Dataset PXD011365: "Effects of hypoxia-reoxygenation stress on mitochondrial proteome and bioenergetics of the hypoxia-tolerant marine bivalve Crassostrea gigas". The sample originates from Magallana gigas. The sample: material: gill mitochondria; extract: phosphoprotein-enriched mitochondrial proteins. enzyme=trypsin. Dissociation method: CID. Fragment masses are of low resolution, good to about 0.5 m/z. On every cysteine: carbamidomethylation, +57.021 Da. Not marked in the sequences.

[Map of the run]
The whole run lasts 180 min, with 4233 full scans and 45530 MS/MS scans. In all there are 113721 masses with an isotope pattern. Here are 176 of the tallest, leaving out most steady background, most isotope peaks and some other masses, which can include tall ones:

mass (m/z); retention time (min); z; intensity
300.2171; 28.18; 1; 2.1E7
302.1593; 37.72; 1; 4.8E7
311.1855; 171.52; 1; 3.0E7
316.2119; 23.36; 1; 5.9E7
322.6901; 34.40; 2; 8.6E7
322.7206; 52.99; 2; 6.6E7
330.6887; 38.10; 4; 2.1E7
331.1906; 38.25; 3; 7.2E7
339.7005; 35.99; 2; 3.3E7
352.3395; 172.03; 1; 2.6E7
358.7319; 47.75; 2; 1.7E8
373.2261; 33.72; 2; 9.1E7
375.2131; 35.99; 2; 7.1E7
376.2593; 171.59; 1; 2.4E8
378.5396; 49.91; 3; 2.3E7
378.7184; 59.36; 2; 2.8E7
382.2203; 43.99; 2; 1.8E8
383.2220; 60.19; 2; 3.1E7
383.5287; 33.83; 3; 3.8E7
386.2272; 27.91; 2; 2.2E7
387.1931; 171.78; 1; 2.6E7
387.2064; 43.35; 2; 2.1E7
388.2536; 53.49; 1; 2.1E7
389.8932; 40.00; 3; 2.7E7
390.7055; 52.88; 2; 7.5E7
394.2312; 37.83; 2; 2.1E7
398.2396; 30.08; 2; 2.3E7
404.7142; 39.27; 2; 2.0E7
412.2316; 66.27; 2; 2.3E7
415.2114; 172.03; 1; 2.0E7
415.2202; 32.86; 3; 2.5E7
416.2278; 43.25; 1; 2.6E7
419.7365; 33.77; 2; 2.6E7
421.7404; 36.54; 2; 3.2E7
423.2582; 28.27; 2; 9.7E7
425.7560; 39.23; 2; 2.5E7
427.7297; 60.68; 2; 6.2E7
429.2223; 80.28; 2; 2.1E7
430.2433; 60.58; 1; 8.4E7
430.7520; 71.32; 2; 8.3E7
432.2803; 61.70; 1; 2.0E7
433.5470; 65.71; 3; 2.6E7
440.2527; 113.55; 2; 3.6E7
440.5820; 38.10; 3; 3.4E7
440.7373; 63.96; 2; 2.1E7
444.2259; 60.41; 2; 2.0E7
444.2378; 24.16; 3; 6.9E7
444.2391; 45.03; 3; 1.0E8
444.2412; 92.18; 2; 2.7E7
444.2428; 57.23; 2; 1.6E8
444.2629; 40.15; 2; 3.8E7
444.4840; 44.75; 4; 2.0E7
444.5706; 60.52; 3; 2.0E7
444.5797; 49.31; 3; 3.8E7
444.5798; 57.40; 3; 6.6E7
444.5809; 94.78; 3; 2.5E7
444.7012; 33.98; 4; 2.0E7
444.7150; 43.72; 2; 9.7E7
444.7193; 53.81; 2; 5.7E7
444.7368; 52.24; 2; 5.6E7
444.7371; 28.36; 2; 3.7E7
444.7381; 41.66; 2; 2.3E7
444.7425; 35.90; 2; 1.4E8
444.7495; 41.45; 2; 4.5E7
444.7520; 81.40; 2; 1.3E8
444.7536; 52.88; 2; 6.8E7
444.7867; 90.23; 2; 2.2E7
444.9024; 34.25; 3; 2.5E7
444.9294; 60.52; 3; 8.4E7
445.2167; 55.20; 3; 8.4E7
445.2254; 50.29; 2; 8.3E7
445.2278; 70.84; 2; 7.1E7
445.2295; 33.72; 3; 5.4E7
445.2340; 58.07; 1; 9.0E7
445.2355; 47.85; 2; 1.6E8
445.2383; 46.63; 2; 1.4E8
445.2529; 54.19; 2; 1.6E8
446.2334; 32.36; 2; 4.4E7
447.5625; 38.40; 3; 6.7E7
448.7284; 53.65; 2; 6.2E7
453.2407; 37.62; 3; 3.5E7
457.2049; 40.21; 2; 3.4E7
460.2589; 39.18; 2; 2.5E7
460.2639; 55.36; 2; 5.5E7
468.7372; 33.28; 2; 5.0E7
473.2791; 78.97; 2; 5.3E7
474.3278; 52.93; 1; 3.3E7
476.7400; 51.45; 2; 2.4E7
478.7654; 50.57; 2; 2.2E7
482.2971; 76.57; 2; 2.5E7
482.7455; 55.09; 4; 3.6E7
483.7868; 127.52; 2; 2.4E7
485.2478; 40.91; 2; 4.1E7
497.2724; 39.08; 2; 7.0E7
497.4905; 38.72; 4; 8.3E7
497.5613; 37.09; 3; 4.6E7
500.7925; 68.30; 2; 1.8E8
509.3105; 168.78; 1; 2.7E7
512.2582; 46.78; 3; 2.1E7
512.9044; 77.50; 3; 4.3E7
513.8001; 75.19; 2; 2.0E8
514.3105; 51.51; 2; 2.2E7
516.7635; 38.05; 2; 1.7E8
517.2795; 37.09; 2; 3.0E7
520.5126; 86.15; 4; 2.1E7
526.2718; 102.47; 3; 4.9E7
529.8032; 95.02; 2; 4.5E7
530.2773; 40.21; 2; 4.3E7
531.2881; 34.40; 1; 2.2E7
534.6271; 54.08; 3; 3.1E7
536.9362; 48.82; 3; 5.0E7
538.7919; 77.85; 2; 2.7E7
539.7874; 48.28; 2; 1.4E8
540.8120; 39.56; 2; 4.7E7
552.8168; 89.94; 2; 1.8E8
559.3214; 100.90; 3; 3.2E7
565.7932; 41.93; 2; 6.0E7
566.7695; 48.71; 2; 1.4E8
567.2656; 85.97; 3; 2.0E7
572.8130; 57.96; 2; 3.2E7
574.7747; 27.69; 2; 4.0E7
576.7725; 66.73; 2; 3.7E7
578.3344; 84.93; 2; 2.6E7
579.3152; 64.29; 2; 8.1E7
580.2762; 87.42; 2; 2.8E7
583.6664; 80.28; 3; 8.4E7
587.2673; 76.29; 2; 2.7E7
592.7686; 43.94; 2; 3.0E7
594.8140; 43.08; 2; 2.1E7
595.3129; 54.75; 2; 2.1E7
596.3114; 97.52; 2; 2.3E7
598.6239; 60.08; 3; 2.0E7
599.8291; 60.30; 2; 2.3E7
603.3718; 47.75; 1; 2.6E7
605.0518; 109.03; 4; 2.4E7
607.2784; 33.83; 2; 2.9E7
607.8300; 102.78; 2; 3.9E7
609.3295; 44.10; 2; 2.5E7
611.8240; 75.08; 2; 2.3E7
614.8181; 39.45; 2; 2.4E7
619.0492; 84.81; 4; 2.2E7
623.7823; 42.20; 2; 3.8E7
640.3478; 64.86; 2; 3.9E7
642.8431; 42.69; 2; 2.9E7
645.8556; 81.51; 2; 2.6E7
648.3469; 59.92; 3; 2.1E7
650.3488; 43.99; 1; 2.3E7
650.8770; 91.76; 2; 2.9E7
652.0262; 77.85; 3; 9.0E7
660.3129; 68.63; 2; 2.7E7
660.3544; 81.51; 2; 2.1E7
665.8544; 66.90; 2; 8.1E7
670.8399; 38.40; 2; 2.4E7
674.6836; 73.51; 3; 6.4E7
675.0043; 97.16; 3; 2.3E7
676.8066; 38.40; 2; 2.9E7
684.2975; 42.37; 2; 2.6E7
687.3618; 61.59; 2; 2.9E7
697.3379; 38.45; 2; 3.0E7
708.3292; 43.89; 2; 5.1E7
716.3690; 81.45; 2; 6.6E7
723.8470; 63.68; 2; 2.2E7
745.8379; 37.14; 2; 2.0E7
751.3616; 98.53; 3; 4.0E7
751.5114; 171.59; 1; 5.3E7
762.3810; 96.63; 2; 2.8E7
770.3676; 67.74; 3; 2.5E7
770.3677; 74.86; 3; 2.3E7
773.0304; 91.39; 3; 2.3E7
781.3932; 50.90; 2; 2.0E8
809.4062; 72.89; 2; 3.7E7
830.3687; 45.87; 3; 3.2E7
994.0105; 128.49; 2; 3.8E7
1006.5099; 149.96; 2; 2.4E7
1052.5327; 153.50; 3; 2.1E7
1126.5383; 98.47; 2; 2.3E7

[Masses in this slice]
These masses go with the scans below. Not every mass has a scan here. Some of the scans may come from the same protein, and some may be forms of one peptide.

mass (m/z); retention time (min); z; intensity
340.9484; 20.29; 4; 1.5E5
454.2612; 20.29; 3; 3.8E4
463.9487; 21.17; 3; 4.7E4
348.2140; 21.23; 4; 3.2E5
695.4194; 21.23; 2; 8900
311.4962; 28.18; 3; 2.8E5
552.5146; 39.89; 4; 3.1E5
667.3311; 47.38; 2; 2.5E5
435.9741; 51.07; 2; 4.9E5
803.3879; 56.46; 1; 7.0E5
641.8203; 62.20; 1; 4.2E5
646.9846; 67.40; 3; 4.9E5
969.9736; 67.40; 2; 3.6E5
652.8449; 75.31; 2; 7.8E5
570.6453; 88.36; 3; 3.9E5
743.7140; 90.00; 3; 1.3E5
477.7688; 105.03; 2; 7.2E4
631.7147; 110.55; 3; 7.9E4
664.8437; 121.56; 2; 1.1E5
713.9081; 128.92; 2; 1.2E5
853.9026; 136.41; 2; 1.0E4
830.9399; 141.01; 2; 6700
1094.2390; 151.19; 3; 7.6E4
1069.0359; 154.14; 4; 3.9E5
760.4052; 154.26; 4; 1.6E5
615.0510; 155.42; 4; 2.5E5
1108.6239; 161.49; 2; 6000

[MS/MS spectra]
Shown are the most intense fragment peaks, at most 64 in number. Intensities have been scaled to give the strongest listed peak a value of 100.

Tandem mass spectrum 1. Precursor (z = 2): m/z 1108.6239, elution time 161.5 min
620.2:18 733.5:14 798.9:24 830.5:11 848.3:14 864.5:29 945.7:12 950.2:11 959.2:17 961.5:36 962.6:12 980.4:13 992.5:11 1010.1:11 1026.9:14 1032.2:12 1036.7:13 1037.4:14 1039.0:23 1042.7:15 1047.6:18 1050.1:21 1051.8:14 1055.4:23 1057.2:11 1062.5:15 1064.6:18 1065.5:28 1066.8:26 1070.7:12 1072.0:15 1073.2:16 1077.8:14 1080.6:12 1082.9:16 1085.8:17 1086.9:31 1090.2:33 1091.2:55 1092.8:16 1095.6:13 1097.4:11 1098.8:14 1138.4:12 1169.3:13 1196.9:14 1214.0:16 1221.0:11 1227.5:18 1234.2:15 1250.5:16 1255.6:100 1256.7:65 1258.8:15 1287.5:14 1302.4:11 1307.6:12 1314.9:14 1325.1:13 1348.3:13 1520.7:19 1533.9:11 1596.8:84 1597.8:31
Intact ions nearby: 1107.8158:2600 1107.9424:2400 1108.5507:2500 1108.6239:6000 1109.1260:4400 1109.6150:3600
Peak annotations: {"1255.6": "y12", "1596.8": "y15 +PMI", "798.9": "y15(2+)", "864.5": "y16(2+) +M", "620.2": "b5", "848.3": "b7 +PM", "961.5": "b8 +I", "962.6": "b8 13C", "1256.7": "y12 13C", "1597.8": "y15 13C"}
Peptide candidates: {"VLIYMPMIPQAIIAMLATAR": "fairly high, 90%"}

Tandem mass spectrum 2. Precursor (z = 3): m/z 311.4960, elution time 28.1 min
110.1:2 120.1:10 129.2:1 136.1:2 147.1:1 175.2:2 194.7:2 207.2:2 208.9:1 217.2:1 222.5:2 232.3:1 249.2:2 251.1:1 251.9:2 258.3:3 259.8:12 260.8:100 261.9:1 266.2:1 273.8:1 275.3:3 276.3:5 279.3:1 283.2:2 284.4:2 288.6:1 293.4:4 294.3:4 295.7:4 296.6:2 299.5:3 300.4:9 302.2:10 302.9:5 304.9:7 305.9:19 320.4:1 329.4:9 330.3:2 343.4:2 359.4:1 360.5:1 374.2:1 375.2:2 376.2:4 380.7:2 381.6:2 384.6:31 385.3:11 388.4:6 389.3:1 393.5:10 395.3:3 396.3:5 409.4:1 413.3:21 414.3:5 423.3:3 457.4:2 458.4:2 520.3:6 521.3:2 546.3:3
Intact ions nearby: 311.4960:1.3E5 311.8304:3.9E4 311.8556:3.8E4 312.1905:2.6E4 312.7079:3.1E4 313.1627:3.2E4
Peak annotations: {"423.3": "y3 +FTR", "520.3": "y4 +P", "260.8": "y4(2+)", "393.5": "y6(2+) +QH", "413.3": "b3 +FQH", "395.3": "b3-H2O", "396.3": "b3-NH3", "385.3": "a3", "329.4": "b5(2+) or y5(2+)", "384.6": "y6-H2O(2+) or y6-NH3(2+)", "305.9": "p-H2O(3+)", "110.1": "H immonium", "120.1": "F immonium", "414.3": "b3 13C", "521.3": "y4 13C"}
Peptide candidates: {"FQHPFTR": "medium, 80%"}

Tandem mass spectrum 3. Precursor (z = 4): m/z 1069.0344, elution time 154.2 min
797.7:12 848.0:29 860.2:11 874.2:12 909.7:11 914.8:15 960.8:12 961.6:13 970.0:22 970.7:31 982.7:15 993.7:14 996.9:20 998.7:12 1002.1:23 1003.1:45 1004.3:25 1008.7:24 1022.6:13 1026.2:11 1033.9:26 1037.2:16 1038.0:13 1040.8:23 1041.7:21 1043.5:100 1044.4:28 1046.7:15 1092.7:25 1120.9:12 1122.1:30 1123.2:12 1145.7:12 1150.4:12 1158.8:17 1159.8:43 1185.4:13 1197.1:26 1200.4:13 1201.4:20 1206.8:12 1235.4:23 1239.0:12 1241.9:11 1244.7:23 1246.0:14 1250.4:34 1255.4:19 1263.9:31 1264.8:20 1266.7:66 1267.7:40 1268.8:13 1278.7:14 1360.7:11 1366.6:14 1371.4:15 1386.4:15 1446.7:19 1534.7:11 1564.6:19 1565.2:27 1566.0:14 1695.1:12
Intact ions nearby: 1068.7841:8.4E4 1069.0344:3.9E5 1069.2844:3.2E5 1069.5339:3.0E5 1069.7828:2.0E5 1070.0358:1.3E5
Peak annotations: {"1266.7": "y12", "1200.4": "y22(2+)", "1371.4": "y25(2+) +TLQ", "1564.6": "y29(2+)", "1043.5": "y29(3+)", "1145.7": "b11", "1003.1": "b28(3+)", "1263.9": "y35(3+) or y23(2+)", "1267.7": "y12 13C"}
Peptide candidates: {"LPDGTSLLNSFPSSDTLQCVHSVVSQHVGSDVTLSTVYPK picked at isotope +1": "medium, 70%"}

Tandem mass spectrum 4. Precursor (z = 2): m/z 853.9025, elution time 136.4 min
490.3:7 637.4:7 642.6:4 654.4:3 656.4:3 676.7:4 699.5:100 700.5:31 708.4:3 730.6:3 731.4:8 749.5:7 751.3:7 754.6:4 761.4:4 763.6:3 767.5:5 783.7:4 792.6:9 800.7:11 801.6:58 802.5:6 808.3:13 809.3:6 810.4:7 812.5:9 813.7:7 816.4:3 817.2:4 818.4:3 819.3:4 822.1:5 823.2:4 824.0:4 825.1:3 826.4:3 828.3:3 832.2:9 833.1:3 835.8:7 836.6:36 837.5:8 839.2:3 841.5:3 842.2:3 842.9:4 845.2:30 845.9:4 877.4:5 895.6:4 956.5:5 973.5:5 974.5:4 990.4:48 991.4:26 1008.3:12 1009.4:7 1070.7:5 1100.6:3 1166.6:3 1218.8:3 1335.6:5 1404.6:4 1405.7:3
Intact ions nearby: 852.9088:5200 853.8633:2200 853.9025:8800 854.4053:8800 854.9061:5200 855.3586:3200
Peak annotations: {"699.5": "y6", "812.5": "y7 +I", "956.5": "y9 +GS", "1070.7": "y10 +N", "490.3": "b3 +[+42.0106]-M[+15.9949]NW", "637.4": "b4 +F", "751.3": "b5 +N", "808.3": "b6 +G", "895.6": "b7 +S", "1008.3": "b8 +I", "1404.6": "b12", "877.4": "b7-H2O", "990.4": "b8-H2O", "845.2": "p-H2O(2+)", "700.5": "y6 13C", "809.3": "b6 13C", "1009.4": "b8 13C", "1405.7": "b12 13C"}
Peptide candidates: {"[+42.0106]-M[+15.9949]NWFNGSIPDAIQR": "high, 98%"}

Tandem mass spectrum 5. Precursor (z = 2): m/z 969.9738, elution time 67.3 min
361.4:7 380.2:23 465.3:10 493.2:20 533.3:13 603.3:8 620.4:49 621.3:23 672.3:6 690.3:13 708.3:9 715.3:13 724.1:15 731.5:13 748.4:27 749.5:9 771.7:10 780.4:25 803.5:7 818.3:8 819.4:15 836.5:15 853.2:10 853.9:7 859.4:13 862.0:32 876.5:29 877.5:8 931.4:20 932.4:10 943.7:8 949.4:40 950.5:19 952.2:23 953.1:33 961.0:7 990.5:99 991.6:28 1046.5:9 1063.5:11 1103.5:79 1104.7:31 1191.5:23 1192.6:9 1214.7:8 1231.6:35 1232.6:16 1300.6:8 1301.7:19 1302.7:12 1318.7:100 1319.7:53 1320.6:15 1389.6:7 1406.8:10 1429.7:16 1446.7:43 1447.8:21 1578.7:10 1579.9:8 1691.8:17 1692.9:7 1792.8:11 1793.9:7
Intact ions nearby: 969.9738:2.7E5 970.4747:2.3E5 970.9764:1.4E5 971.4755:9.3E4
Peak annotations: {"361.4": "y3 +ITK", "533.3": "y5 +GD", "620.4": "y6 +S", "748.4": "y7 +Q", "876.5": "y8 +Q", "990.5": "y9 +N", "1103.5": "y10 +L", "1231.6": "y11 +Q", "1318.7": "y12 +S", "1446.7": "y13 +Q", "724.1": "y13(2+)", "780.4": "y14(2+) +I", "862.0": "y15(2+) +Y", "380.2": "b3 +SEY", "493.2": "b4 +I", "621.3": "b5 +Q", "708.3": "b6 +S", "836.5": "b7 +Q", "949.4": "b8 +L", "1063.5": "b9 +N", "1191.5": "b10 +Q", "1406.8": "b12 +QS", "1578.7": "b14 +GD", "1691.8": "b15 +I", "1792.8": "b16 +T", "731.5": "y7-NH3", "859.4": "y8-NH3", "1214.7": "y11-NH3", "1300.6": "y12-H2O", "1429.7": "y13-NH3", "690.3": "b6-H2O", "818.3": "b7-H2O", "819.4": "b7-NH3", "931.4": "b8-H2O", "1046.5": "b9-NH3", "1389.6": "b12-NH3", "465.3": "a4", "603.3": "y6-NH3 or b5-H2O", "1301.7": "b11-H2O or y12-NH3", "961.0": "p-H2O(2+)", "749.5": "y7 13C", "877.5": "y8 13C", "950.5": "b8 13C", "991.6": "y9 13C", "1104.7": "y10 13C", "1192.6": "b10 13C", "1232.6": "y11 13C", "1447.8": "y13 13C", "1579.9": "b14 13C", "1692.9": "b15 13C", "1793.9": "b16 13C"}
Peptide candidates: {"SEYIQSQLNQQSGDITK": "high, 99%"}

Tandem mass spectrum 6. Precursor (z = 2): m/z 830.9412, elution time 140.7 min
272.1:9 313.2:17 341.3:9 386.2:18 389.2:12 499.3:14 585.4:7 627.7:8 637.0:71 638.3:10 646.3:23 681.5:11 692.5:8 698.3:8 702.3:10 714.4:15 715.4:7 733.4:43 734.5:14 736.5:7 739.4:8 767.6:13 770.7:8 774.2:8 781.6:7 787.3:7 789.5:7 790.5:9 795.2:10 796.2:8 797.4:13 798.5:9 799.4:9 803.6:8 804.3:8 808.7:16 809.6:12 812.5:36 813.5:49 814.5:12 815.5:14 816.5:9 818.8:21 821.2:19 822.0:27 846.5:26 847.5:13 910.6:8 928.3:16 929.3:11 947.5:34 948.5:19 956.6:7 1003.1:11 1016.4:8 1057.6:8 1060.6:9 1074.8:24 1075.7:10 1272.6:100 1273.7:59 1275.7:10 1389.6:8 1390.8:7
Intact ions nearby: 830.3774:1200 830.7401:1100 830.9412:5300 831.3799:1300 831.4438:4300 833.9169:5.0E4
Peak annotations: {"272.1": "y2 +PR", "386.2": "y3 +N", "499.3": "y4 +I", "646.3": "y5 +F", "733.4": "y6 +S", "846.5": "y7 +L", "947.5": "y8 +T", "1060.6": "y9 +L", "1272.6": "y11 +PD", "637.0": "y11(2+)", "702.3": "y12(2+) +M", "774.2": "y14(2+) +SG", "389.2": "b4", "714.4": "b7 +PDL", "815.5": "b8 +T", "928.3": "b9 +L", "1275.7": "b12 +SFI", "1389.6": "b13 +N", "797.4": "b8-H2O", "787.3": "a8", "822.0": "p-H2O(2+)", "734.5": "y6 13C", "816.5": "b8 13C", "847.5": "y7 13C", "929.3": "b9 13C", "948.5": "y8 13C", "1273.7": "y11 13C", "1390.8": "b13 13C"}
Peptide candidates: {"LSGMPDLTLSFINPR": "high, 99%"}

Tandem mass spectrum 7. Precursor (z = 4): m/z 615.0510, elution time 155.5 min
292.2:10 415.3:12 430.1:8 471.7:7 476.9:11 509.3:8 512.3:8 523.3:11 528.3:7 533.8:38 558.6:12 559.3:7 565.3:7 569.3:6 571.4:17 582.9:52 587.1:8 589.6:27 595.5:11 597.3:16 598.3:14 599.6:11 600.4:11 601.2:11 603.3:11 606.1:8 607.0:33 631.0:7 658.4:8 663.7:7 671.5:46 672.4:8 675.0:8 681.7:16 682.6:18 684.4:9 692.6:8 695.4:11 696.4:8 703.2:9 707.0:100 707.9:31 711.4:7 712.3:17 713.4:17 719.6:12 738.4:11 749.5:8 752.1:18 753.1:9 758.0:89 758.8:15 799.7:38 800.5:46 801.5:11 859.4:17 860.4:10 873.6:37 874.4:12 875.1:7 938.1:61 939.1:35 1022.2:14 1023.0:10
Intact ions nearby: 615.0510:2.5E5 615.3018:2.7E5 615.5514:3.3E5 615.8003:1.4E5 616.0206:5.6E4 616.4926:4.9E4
Peak annotations: {"571.4": "y9(2+)", "607.0": "y10(2+) +A", "671.5": "y11(2+) +E", "707.0": "y12(2+) +A", "471.7": "y12(3+)", "799.7": "y13(2+) +W", "533.8": "y13(3+)", "873.6": "y14(2+) +F", "582.9": "y14(3+)", "938.1": "y15(2+) +E", "1022.2": "y17(2+) +PA", "415.3": "b4", "512.3": "b5 +P", "712.3": "b7 +AE", "859.4": "b8 +F", "565.3": "b6-H2O", "758.0": "b14-H2O(2+) or y19(3+)", "860.4": "b8 13C"}
Peptide candidates: {"SVNNPAEFWAEASEDIVWHKK": "high, 99%"}

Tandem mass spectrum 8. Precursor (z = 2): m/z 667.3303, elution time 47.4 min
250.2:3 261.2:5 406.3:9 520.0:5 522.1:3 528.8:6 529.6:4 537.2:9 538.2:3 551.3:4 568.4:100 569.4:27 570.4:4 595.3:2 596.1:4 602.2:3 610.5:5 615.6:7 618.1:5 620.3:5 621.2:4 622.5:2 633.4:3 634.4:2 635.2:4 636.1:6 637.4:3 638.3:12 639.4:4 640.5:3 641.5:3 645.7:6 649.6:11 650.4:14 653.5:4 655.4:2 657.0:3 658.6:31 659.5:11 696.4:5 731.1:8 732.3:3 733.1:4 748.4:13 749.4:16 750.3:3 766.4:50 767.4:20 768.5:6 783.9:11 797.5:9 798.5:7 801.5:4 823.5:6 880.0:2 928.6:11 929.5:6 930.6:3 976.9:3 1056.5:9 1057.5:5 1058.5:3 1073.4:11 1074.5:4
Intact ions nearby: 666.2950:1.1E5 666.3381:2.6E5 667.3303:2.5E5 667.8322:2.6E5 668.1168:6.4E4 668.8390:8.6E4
Peak annotations: {"568.4": "y5", "696.4": "y6 +Q", "797.5": "y7 +T", "928.6": "y8 +M", "406.3": "b3 +NYQ", "537.2": "b4 +M", "638.3": "b5 +T", "766.4": "b6 +Q", "620.3": "b5-H2O", "748.4": "b6-H2O", "749.4": "b6-NH3", "250.2": "a2", "1056.5": "y9 or b9-NH3", "658.6": "p-H2O(2+)", "538.2": "b4 13C", "569.4": "y5 13C", "639.4": "b5 13C", "750.3": "b6-NH3 13C", "767.4": "b6 13C", "929.5": "y8 13C"}
Peptide candidates: {"NYQMTQPPINK": "high, 99%"}

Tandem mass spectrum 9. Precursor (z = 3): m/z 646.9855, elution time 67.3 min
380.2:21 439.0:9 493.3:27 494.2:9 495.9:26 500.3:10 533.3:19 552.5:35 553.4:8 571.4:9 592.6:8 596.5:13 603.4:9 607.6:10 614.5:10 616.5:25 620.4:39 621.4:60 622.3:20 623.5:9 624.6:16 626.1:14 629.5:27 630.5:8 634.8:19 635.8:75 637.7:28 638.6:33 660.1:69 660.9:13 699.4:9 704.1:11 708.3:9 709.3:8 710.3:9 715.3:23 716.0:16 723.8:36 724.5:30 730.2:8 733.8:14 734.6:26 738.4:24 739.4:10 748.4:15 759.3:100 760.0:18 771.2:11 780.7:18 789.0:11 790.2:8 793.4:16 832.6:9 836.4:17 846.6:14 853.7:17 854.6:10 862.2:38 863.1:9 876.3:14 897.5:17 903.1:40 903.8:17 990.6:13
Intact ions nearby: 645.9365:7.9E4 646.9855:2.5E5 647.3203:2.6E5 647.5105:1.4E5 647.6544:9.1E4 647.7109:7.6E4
Same neutral mass as scan 5, at another charge and at about the same time. Recurring here: that scan's b7, y5, y6, y7, y9, y13(2+), y14(2+) and y15(2+).
Peak annotations: {"533.3": "y5", "620.4": "y6 +S", "748.4": "y7 +Q", "439.0": "y8(2+) +Q", "990.6": "y9 +N", "495.9": "y9(2+)", "552.5": "y10(2+) +L", "616.5": "y11(2+) +Q", "660.1": "y12(2+) +S", "723.8": "y13(2+) +Q", "780.7": "y14(2+) +I", "862.2": "y15(2+) +Y", "380.2": "b3 +SEY", "493.3": "b4 +I", "621.4": "b5 +Q", "708.3": "b6 +S", "836.4": "b7 +Q", "596.5": "b10(2+) +LNQ", "704.1": "b12(2+) +QS", "846.6": "b15(2+) +GDI", "494.2": "b4 13C", "622.3": "b5 13C"}
Peptide candidates: {"SEYIQSQLNQQSGDITK": "high, 99%"}

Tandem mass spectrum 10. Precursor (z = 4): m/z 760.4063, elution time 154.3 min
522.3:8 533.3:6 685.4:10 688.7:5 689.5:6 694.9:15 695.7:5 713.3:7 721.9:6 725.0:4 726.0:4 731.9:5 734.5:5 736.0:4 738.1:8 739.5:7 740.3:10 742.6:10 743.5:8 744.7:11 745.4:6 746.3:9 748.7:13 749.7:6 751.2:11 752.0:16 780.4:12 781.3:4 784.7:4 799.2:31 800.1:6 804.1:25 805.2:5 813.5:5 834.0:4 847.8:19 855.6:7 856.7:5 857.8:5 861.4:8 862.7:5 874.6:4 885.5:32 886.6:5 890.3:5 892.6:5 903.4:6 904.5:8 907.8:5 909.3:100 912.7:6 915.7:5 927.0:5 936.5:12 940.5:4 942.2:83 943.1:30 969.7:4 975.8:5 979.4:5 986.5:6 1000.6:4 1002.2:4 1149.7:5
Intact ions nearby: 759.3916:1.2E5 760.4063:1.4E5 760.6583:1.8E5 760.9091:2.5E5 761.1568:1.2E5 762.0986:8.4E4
Peak annotations: {"522.3": "y4", "685.4": "y5 +Y", "799.2": "y14(2+)", "694.9": "y18(3+)", "780.4": "y21(3+) +AGQ", "804.1": "y22(3+) +A", "847.8": "y23(3+) +M", "885.5": "y24(3+) +L", "909.3": "y25(3+) +A", "942.2": "y26(3+) or y8"}
Peptide candidates: {"NTVALMAAGQPFKIPVTIEDASVYPHIR": "medium, 80%", "PVLIMCVLSYFVLMGVLTVYTTYVEK": "very low, 5%"}
Different peptides fit this precursor.

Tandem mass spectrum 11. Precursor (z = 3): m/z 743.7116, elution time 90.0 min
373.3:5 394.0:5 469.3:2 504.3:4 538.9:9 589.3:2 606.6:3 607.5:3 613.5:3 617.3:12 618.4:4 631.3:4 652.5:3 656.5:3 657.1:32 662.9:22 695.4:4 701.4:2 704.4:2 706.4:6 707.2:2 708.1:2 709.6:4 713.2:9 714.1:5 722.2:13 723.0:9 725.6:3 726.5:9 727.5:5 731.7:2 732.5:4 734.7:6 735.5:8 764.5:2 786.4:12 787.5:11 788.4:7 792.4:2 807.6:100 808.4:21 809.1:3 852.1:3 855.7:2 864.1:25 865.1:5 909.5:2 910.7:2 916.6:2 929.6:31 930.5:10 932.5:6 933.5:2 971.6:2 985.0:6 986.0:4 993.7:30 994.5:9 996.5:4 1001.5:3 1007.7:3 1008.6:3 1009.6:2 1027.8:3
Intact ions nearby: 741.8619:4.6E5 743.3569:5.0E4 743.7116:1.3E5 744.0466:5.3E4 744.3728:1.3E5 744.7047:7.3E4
Peak annotations: none made
Peptide candidates: none found

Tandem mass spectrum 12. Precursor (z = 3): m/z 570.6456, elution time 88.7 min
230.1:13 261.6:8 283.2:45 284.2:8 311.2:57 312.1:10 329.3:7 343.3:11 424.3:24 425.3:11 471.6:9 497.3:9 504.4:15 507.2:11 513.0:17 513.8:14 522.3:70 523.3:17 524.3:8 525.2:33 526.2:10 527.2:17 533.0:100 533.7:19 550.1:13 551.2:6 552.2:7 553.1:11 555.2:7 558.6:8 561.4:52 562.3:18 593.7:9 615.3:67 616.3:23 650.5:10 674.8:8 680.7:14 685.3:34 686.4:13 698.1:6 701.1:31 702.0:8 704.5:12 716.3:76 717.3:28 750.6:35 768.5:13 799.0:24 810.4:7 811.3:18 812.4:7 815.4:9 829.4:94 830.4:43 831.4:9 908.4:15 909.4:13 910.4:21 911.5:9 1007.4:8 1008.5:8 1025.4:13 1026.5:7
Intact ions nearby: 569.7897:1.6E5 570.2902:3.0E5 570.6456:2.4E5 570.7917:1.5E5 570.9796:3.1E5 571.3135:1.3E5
Peak annotations: {"522.3": "y4", "261.6": "y4(2+)", "685.3": "y5 +Y", "343.3": "y5(2+)", "471.6": "y8(2+) +ASV", "593.7": "y10(2+) +ED", "650.5": "y11(2+) +I", "701.1": "y12(2+) +T", "750.6": "y13(2+) +V", "799.0": "y14(2+) +P", "533.0": "y14(3+)", "1025.4": "b10", "504.4": "y4-H2O or b10-H2O(2+)", "768.5": "b7 or b14(2+)", "523.3": "y4 13C", "686.4": "y5 13C", "1026.5": "b10 13C"}
Peptide candidates: {"IPVTIEDASVYPHIR": "high, 99%"}

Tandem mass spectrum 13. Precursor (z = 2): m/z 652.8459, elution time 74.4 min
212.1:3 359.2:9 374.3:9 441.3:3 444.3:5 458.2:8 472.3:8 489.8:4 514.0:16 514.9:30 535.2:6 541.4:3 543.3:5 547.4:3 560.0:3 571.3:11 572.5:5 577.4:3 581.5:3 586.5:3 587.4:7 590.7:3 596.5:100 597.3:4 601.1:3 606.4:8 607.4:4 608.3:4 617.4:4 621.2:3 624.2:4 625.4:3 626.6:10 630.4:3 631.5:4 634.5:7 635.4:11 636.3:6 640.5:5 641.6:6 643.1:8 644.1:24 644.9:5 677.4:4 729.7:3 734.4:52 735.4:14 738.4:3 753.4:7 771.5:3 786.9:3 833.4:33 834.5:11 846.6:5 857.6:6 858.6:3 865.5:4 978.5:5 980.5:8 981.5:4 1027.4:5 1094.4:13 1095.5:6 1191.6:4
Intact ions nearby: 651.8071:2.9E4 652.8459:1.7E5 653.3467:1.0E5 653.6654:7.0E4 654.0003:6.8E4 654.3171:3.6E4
Peak annotations: {"535.2": "y5", "606.4": "y6 +A", "677.4": "y7 +A", "734.4": "y8 +G", "833.4": "y9 +V", "980.5": "y10 +F", "1094.4": "y11 +N", "1191.6": "y12 +P", "596.5": "y12(2+)", "472.3": "b4", "571.3": "b5 +V", "753.4": "b8-NH3", "444.3": "a4", "543.3": "a5", "644.1": "p-H2O(2+)", "735.4": "y8 13C", "834.5": "y9 13C", "981.5": "y10 13C", "1095.5": "y11 13C"}
Peptide candidates: {"IPNFVGAATASEK": "high, 99%"}

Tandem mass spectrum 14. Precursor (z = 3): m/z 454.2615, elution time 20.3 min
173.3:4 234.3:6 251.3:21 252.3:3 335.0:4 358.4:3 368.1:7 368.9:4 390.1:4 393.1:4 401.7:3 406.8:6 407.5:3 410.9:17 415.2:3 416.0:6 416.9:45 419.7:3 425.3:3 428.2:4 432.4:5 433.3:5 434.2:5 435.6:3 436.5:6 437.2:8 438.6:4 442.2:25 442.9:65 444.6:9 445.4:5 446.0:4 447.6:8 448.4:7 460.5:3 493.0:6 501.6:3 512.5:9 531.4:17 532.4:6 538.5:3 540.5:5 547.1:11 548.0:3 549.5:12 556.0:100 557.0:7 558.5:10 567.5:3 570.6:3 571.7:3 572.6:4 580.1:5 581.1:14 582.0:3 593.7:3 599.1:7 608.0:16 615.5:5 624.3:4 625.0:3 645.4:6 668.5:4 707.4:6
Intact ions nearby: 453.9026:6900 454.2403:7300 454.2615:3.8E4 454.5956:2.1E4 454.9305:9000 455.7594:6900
Peak annotations: {"460.5": "y4", "531.4": "y5 +A", "668.5": "y6 +H", "512.5": "y9(2+) +INQ", "556.0": "y10(2+) +S", "416.9": "y11(3+) +H", "251.3": "b2 +LH", "558.5": "b10(2+)", "608.0": "b11(2+) +V", "549.5": "b10-H2O(2+)", "442.2": "y4-H2O or b8-H2O(2+)", "532.4": "y5 13C"}
Peptide candidates: {"LHSINQHATLVK": "high, 99%"}

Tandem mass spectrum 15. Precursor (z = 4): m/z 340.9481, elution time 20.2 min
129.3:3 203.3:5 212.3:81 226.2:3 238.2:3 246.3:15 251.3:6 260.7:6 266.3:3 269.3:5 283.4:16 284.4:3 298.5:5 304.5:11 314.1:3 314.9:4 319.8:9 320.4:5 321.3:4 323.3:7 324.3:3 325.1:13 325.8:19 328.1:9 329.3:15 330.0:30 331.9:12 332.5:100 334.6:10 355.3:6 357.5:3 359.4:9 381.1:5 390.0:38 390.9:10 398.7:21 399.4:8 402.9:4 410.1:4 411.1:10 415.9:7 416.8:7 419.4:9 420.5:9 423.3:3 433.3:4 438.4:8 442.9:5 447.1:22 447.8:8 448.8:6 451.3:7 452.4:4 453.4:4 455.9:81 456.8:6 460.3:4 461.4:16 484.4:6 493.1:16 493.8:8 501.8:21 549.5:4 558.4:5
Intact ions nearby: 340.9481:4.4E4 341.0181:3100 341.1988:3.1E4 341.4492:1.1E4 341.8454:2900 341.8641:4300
Peak annotations: {"246.3": "y2 +VK", "359.4": "y3 +L", "460.3": "y4 +T", "334.6": "y6(2+) +HA", "398.7": "y7(2+) +Q", "455.9": "y8(2+) +N", "304.5": "y8(3+)", "251.3": "b2 +LH", "283.4": "b5(2+) +SIN", "501.8": "b9(2+)"}
Peptide candidates: {"LHSINQHATLVK": "high, 99%"}

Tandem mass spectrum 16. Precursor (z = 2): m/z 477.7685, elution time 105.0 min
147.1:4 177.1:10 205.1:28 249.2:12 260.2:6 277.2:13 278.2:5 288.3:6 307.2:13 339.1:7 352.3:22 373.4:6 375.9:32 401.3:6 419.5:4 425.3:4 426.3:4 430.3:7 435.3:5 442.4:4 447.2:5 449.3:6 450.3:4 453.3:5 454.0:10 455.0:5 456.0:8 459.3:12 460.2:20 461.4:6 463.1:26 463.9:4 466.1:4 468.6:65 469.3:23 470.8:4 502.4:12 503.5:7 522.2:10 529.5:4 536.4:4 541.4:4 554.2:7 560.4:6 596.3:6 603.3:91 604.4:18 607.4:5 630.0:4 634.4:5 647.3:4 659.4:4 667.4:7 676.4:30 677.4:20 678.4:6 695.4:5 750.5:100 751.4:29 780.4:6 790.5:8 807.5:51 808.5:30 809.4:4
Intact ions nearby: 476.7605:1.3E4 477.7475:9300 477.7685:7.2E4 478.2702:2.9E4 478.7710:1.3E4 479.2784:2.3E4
Peak annotations: {"147.1": "y1 +K", "260.2": "y2 +L", "373.4": "y3 +I", "502.4": "y4 +E", "603.3": "y5 +T", "750.5": "y6 +F", "375.9": "y6(2+)", "807.5": "y7 +G", "205.1": "b2 +FG", "352.3": "b3 +F", "453.3": "b4 +T", "695.4": "b6 +EI", "435.3": "b4-H2O", "177.1": "a2", "667.4": "a6", "790.5": "b7-H2O or y7-NH3", "468.6": "p-H2O(2+)", "604.4": "y5 13C", "751.4": "y6 13C"}
Peptide candidates: {"FGFTEILK": "high, 99%"}

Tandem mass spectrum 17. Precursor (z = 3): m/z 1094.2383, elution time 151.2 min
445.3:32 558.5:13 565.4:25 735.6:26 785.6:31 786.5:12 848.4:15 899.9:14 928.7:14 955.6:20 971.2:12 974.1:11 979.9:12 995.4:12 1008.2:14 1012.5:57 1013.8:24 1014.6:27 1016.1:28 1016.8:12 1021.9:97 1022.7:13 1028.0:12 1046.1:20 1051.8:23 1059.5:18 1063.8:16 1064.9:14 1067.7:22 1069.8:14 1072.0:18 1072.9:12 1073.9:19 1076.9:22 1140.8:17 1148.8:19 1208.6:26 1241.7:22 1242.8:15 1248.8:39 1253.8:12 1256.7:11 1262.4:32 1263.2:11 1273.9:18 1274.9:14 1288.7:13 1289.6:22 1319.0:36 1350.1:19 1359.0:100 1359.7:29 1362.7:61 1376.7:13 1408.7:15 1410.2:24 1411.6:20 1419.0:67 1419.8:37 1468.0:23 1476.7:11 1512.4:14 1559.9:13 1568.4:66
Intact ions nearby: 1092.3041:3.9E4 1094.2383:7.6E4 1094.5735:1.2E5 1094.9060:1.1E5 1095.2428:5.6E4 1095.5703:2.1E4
Peak annotations: {"445.3": "y4", "558.5": "y5 +I", "785.6": "y7 +NL", "1012.5": "y9 +NL", "1140.8": "y10 +Q", "1241.7": "y11 +T", "979.9": "y18(2+)", "1008.2": "y19(2+) +G", "1051.8": "y20(2+) +S", "1359.0": "y26(2+)", "565.4": "b6", "1248.8": "b25(2+)", "1419.0": "b28(2+) +NLI", "786.5": "y7 13C", "1242.8": "y11 13C"}
Peptide candidates: {"TVPPAVPGVTFLSGGQSEEDATQNLNLINAIK": "fairly high, 90%"}

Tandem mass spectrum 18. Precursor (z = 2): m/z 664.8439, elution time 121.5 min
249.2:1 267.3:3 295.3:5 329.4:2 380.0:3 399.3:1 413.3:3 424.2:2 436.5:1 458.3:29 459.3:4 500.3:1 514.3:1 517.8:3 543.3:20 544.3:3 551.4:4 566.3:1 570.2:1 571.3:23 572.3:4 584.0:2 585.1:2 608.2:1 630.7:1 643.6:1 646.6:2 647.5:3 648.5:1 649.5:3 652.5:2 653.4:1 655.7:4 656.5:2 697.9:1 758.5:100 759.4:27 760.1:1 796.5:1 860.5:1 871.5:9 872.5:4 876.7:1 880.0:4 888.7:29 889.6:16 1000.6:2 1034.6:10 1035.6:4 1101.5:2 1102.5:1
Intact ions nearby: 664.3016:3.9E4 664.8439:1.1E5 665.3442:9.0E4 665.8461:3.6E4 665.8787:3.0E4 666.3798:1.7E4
Peak annotations: {"758.5": "y7", "380.0": "y7(2+)", "871.5": "y8 +I", "1034.6": "y9 +Y", "517.8": "y9(2+)", "295.3": "b2 +FF", "458.3": "b3 +Y", "571.3": "b4 +I", "872.5": "b7 +PFG", "1000.6": "b8 +Q", "267.3": "a2", "543.3": "a4", "459.3": "b3 13C", "572.3": "b4 13C", "759.4": "y7 13C", "1035.6": "y9 13C"}
Peptide candidates: {"FFYIPFGQGPR": "high, 99%"}

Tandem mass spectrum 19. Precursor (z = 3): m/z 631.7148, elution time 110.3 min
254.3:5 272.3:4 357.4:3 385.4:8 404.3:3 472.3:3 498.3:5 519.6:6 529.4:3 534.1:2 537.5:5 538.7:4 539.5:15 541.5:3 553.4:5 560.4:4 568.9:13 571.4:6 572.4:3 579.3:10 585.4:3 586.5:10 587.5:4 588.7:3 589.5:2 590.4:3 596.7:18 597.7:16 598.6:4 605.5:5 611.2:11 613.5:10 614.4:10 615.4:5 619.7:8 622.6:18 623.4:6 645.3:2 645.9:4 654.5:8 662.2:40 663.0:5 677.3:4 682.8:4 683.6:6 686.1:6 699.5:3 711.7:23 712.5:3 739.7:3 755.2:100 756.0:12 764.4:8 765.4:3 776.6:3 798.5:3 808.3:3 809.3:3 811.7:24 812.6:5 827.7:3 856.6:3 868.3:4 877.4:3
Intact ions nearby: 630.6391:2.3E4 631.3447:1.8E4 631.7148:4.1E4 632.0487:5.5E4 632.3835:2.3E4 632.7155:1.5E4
Peak annotations: {"529.4": "y4", "586.5": "y5 +G", "699.5": "y6 +L", "827.7": "y7 +Q", "662.2": "y11(2+)", "711.7": "y12(2+) +V", "755.2": "y13(2+) +S", "811.7": "y14(2+) +I", "579.3": "y15(3+) +L", "272.3": "b3 +GTL", "385.4": "b4 +I", "472.3": "b5 +S", "571.4": "b6 +V", "856.6": "b8 +ER", "572.4": "b6 13C", "587.5": "y5 13C"}
Peptide candidates: {"GTLISVERPIQLGLQLR": "high, 99%"}

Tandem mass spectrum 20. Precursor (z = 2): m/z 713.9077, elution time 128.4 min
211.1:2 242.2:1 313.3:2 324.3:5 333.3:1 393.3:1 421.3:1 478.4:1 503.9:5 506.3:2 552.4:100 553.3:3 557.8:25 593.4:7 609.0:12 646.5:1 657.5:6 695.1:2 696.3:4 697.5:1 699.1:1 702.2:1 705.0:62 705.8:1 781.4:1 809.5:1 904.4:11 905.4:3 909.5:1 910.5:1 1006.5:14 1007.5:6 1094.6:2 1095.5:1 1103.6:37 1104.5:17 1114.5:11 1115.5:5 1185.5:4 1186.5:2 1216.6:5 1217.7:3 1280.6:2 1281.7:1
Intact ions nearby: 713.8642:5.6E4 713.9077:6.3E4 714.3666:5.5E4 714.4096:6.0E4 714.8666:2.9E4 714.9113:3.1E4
Peak annotations: {"1006.5": "y9", "503.9": "y9(2+)", "1103.6": "y10 +P", "552.4": "y10(2+)", "1216.6": "y11 +L", "609.0": "y11(2+)", "657.5": "y12(2+) +P", "211.1": "b2 +LP", "324.3": "b3 +L", "1094.6": "b11", "705.0": "p-H2O(2+)", "1007.5": "y9 13C", "1095.5": "b11 13C", "1104.5": "y10 13C", "1217.7": "y11 13C"}
Peptide candidates: {"LPLPPGAFSTLWK": "high, 99%"}

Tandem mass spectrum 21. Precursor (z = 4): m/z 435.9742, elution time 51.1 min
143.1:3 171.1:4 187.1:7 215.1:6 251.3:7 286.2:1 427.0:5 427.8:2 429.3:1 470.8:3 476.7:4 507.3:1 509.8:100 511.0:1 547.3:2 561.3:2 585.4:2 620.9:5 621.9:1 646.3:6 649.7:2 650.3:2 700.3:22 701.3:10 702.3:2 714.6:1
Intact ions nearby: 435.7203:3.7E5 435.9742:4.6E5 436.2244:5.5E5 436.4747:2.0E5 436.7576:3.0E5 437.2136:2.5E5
Peak annotations: none made
Peptide candidates: not identified

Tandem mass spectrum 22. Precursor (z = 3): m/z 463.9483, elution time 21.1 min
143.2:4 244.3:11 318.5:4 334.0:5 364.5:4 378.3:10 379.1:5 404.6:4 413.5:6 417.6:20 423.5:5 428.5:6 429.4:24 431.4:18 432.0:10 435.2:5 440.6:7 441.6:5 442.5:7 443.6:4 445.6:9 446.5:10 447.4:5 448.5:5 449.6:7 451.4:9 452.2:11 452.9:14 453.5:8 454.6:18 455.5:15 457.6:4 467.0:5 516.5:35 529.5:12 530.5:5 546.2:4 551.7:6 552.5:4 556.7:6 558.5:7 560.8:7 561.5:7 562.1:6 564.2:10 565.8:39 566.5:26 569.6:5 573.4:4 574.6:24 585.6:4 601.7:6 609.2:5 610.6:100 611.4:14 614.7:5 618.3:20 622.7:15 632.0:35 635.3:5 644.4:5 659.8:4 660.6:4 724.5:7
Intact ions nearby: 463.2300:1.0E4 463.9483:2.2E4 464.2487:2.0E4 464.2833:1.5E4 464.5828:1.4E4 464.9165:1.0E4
Peak annotations: {"529.5": "y5", "610.6": "y12(2+)", "724.5": "b8", "431.4": "b9(2+) +H", "516.5": "b11(2+) +AV", "565.8": "b12(2+) +V", "622.7": "b13(2+) +L", "530.5": "y5 13C"}
Peptide candidates: {"AVVRPSGGHAVVLK": "high, 99%"}

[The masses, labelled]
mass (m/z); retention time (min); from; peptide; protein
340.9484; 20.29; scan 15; LHSINQHATLVK; Uncharacterized protein (A0A8W8KMN9)
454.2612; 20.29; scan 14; LHSINQHATLVK; Uncharacterized protein (A0A8W8KMN9)
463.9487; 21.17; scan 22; AVVRPSGGHAVVLK; Acyl-CoA synthetase short-chain family member 3, mitochondrial (A0A8W8N0W1)
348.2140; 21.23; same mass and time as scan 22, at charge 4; AVVRPSGGHAVVLK; Acyl-CoA synthetase short-chain family member 3, mitochondrial (A0A8W8N0W1)
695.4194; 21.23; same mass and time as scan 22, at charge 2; AVVRPSGGHAVVLK; Acyl-CoA synthetase short-chain family member 3, mitochondrial (A0A8W8N0W1)
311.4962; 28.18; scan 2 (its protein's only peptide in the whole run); FQHPFTR (uncertain); Cytochrome b-245 light chain (A0A8W8JWP5), if the peptide is right (rests on one peptide)
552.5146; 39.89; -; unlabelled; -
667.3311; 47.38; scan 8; NYQMTQPPINK; Uncharacterized protein (A0A8W8KSV2)
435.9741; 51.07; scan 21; unlabelled; -
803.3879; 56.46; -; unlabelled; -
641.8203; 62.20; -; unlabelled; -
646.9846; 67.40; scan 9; SEYIQSQLNQQSGDITK; Uncharacterized protein (A0A8W8KMN9)
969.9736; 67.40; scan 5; SEYIQSQLNQQSGDITK; Uncharacterized protein (A0A8W8KMN9)
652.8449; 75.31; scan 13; IPNFVGAATASEK; Methenyltetrahydrofolate synthase domain-containing protein (K1QRL6)
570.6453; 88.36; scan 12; IPVTIEDASVYPHIR; Acyl-CoA synthetase short-chain family member 3, mitochondrial (A0A8W8N0W1)
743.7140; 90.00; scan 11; unlabelled; -
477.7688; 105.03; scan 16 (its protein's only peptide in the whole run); FGFTEILK; TBC1 domain family member 15 (A0A8W8JCV6) (rests on one peptide)
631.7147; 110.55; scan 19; GTLISVERPIQLGLQLR; Uncharacterized protein (A0A8W8KSV2)
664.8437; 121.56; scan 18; FFYIPFGQGPR; Uncharacterized protein (A0A8W8KSV2)
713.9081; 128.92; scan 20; LPLPPGAFSTLWK; Acyl-CoA synthetase short-chain family member 3, mitochondrial (A0A8W8N0W1)
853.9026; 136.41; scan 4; [+42.0106]-M[+15.9949]NWFNGSIPDAIQR; UBX domain-containing protein 4 (A0A8W8NE80)
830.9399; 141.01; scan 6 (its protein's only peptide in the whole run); LSGMPDLTLSFINPR; AP-3 complex subunit mu-1 (K1QQ89) (rests on one peptide)
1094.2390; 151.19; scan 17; TVPPAVPGVTFLSGGQSEEDATQNLNLINAIK; Fructose-bisphosphate aldolase (A0A8W8MNV7)
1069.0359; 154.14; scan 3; LPDGTSLLNSFPSSDTLQCVHSVVSQHVGSDVTLSTVYPK picked at isotope +1 (uncertain); UBX domain-containing protein 4 (A0A8W8NE80), if the peptide is right
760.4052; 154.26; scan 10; NTVALMAAGQPFKIPVTIEDASVYPHIR (uncertain); Acyl-CoA synthetase short-chain family member 3, mitochondrial (A0A8W8N0W1), if the peptide is right
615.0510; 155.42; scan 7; SVNNPAEFWAEASEDIVWHKK; Acyl-CoA synthetase short-chain family member 3, mitochondrial (A0A8W8N0W1)
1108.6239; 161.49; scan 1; VLIYMPMIPQAIIAMLATAR; Acyl-CoA synthetase short-chain family member 3, mitochondrial (A0A8W8N0W1)

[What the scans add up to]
- Scans 1, 7, 12, 20 and 22: 5 peptides of Acyl-CoA synthetase short-chain family member 3, mitochondrial (A0A8W8N0W1, Magallana gigas). These scans cover residues 52-72, 154-173, 291-304, 490-502 and 650-664 of its 679 residues. Scan 10 may belong here too.
- Scans 5, 9, 14 and 15: 2 peptides of Uncharacterized protein (A0A8W8KMN9, Magallana gigas). These scans cover residues 202-218 and 656-667 of its 696 residues.
- Scans 8, 18 and 19: 3 peptides of Uncharacterized protein (A0A8W8KSV2, Magallana gigas). These scans cover residues 119-129, 451-461 and 503-519 of its 523 residues.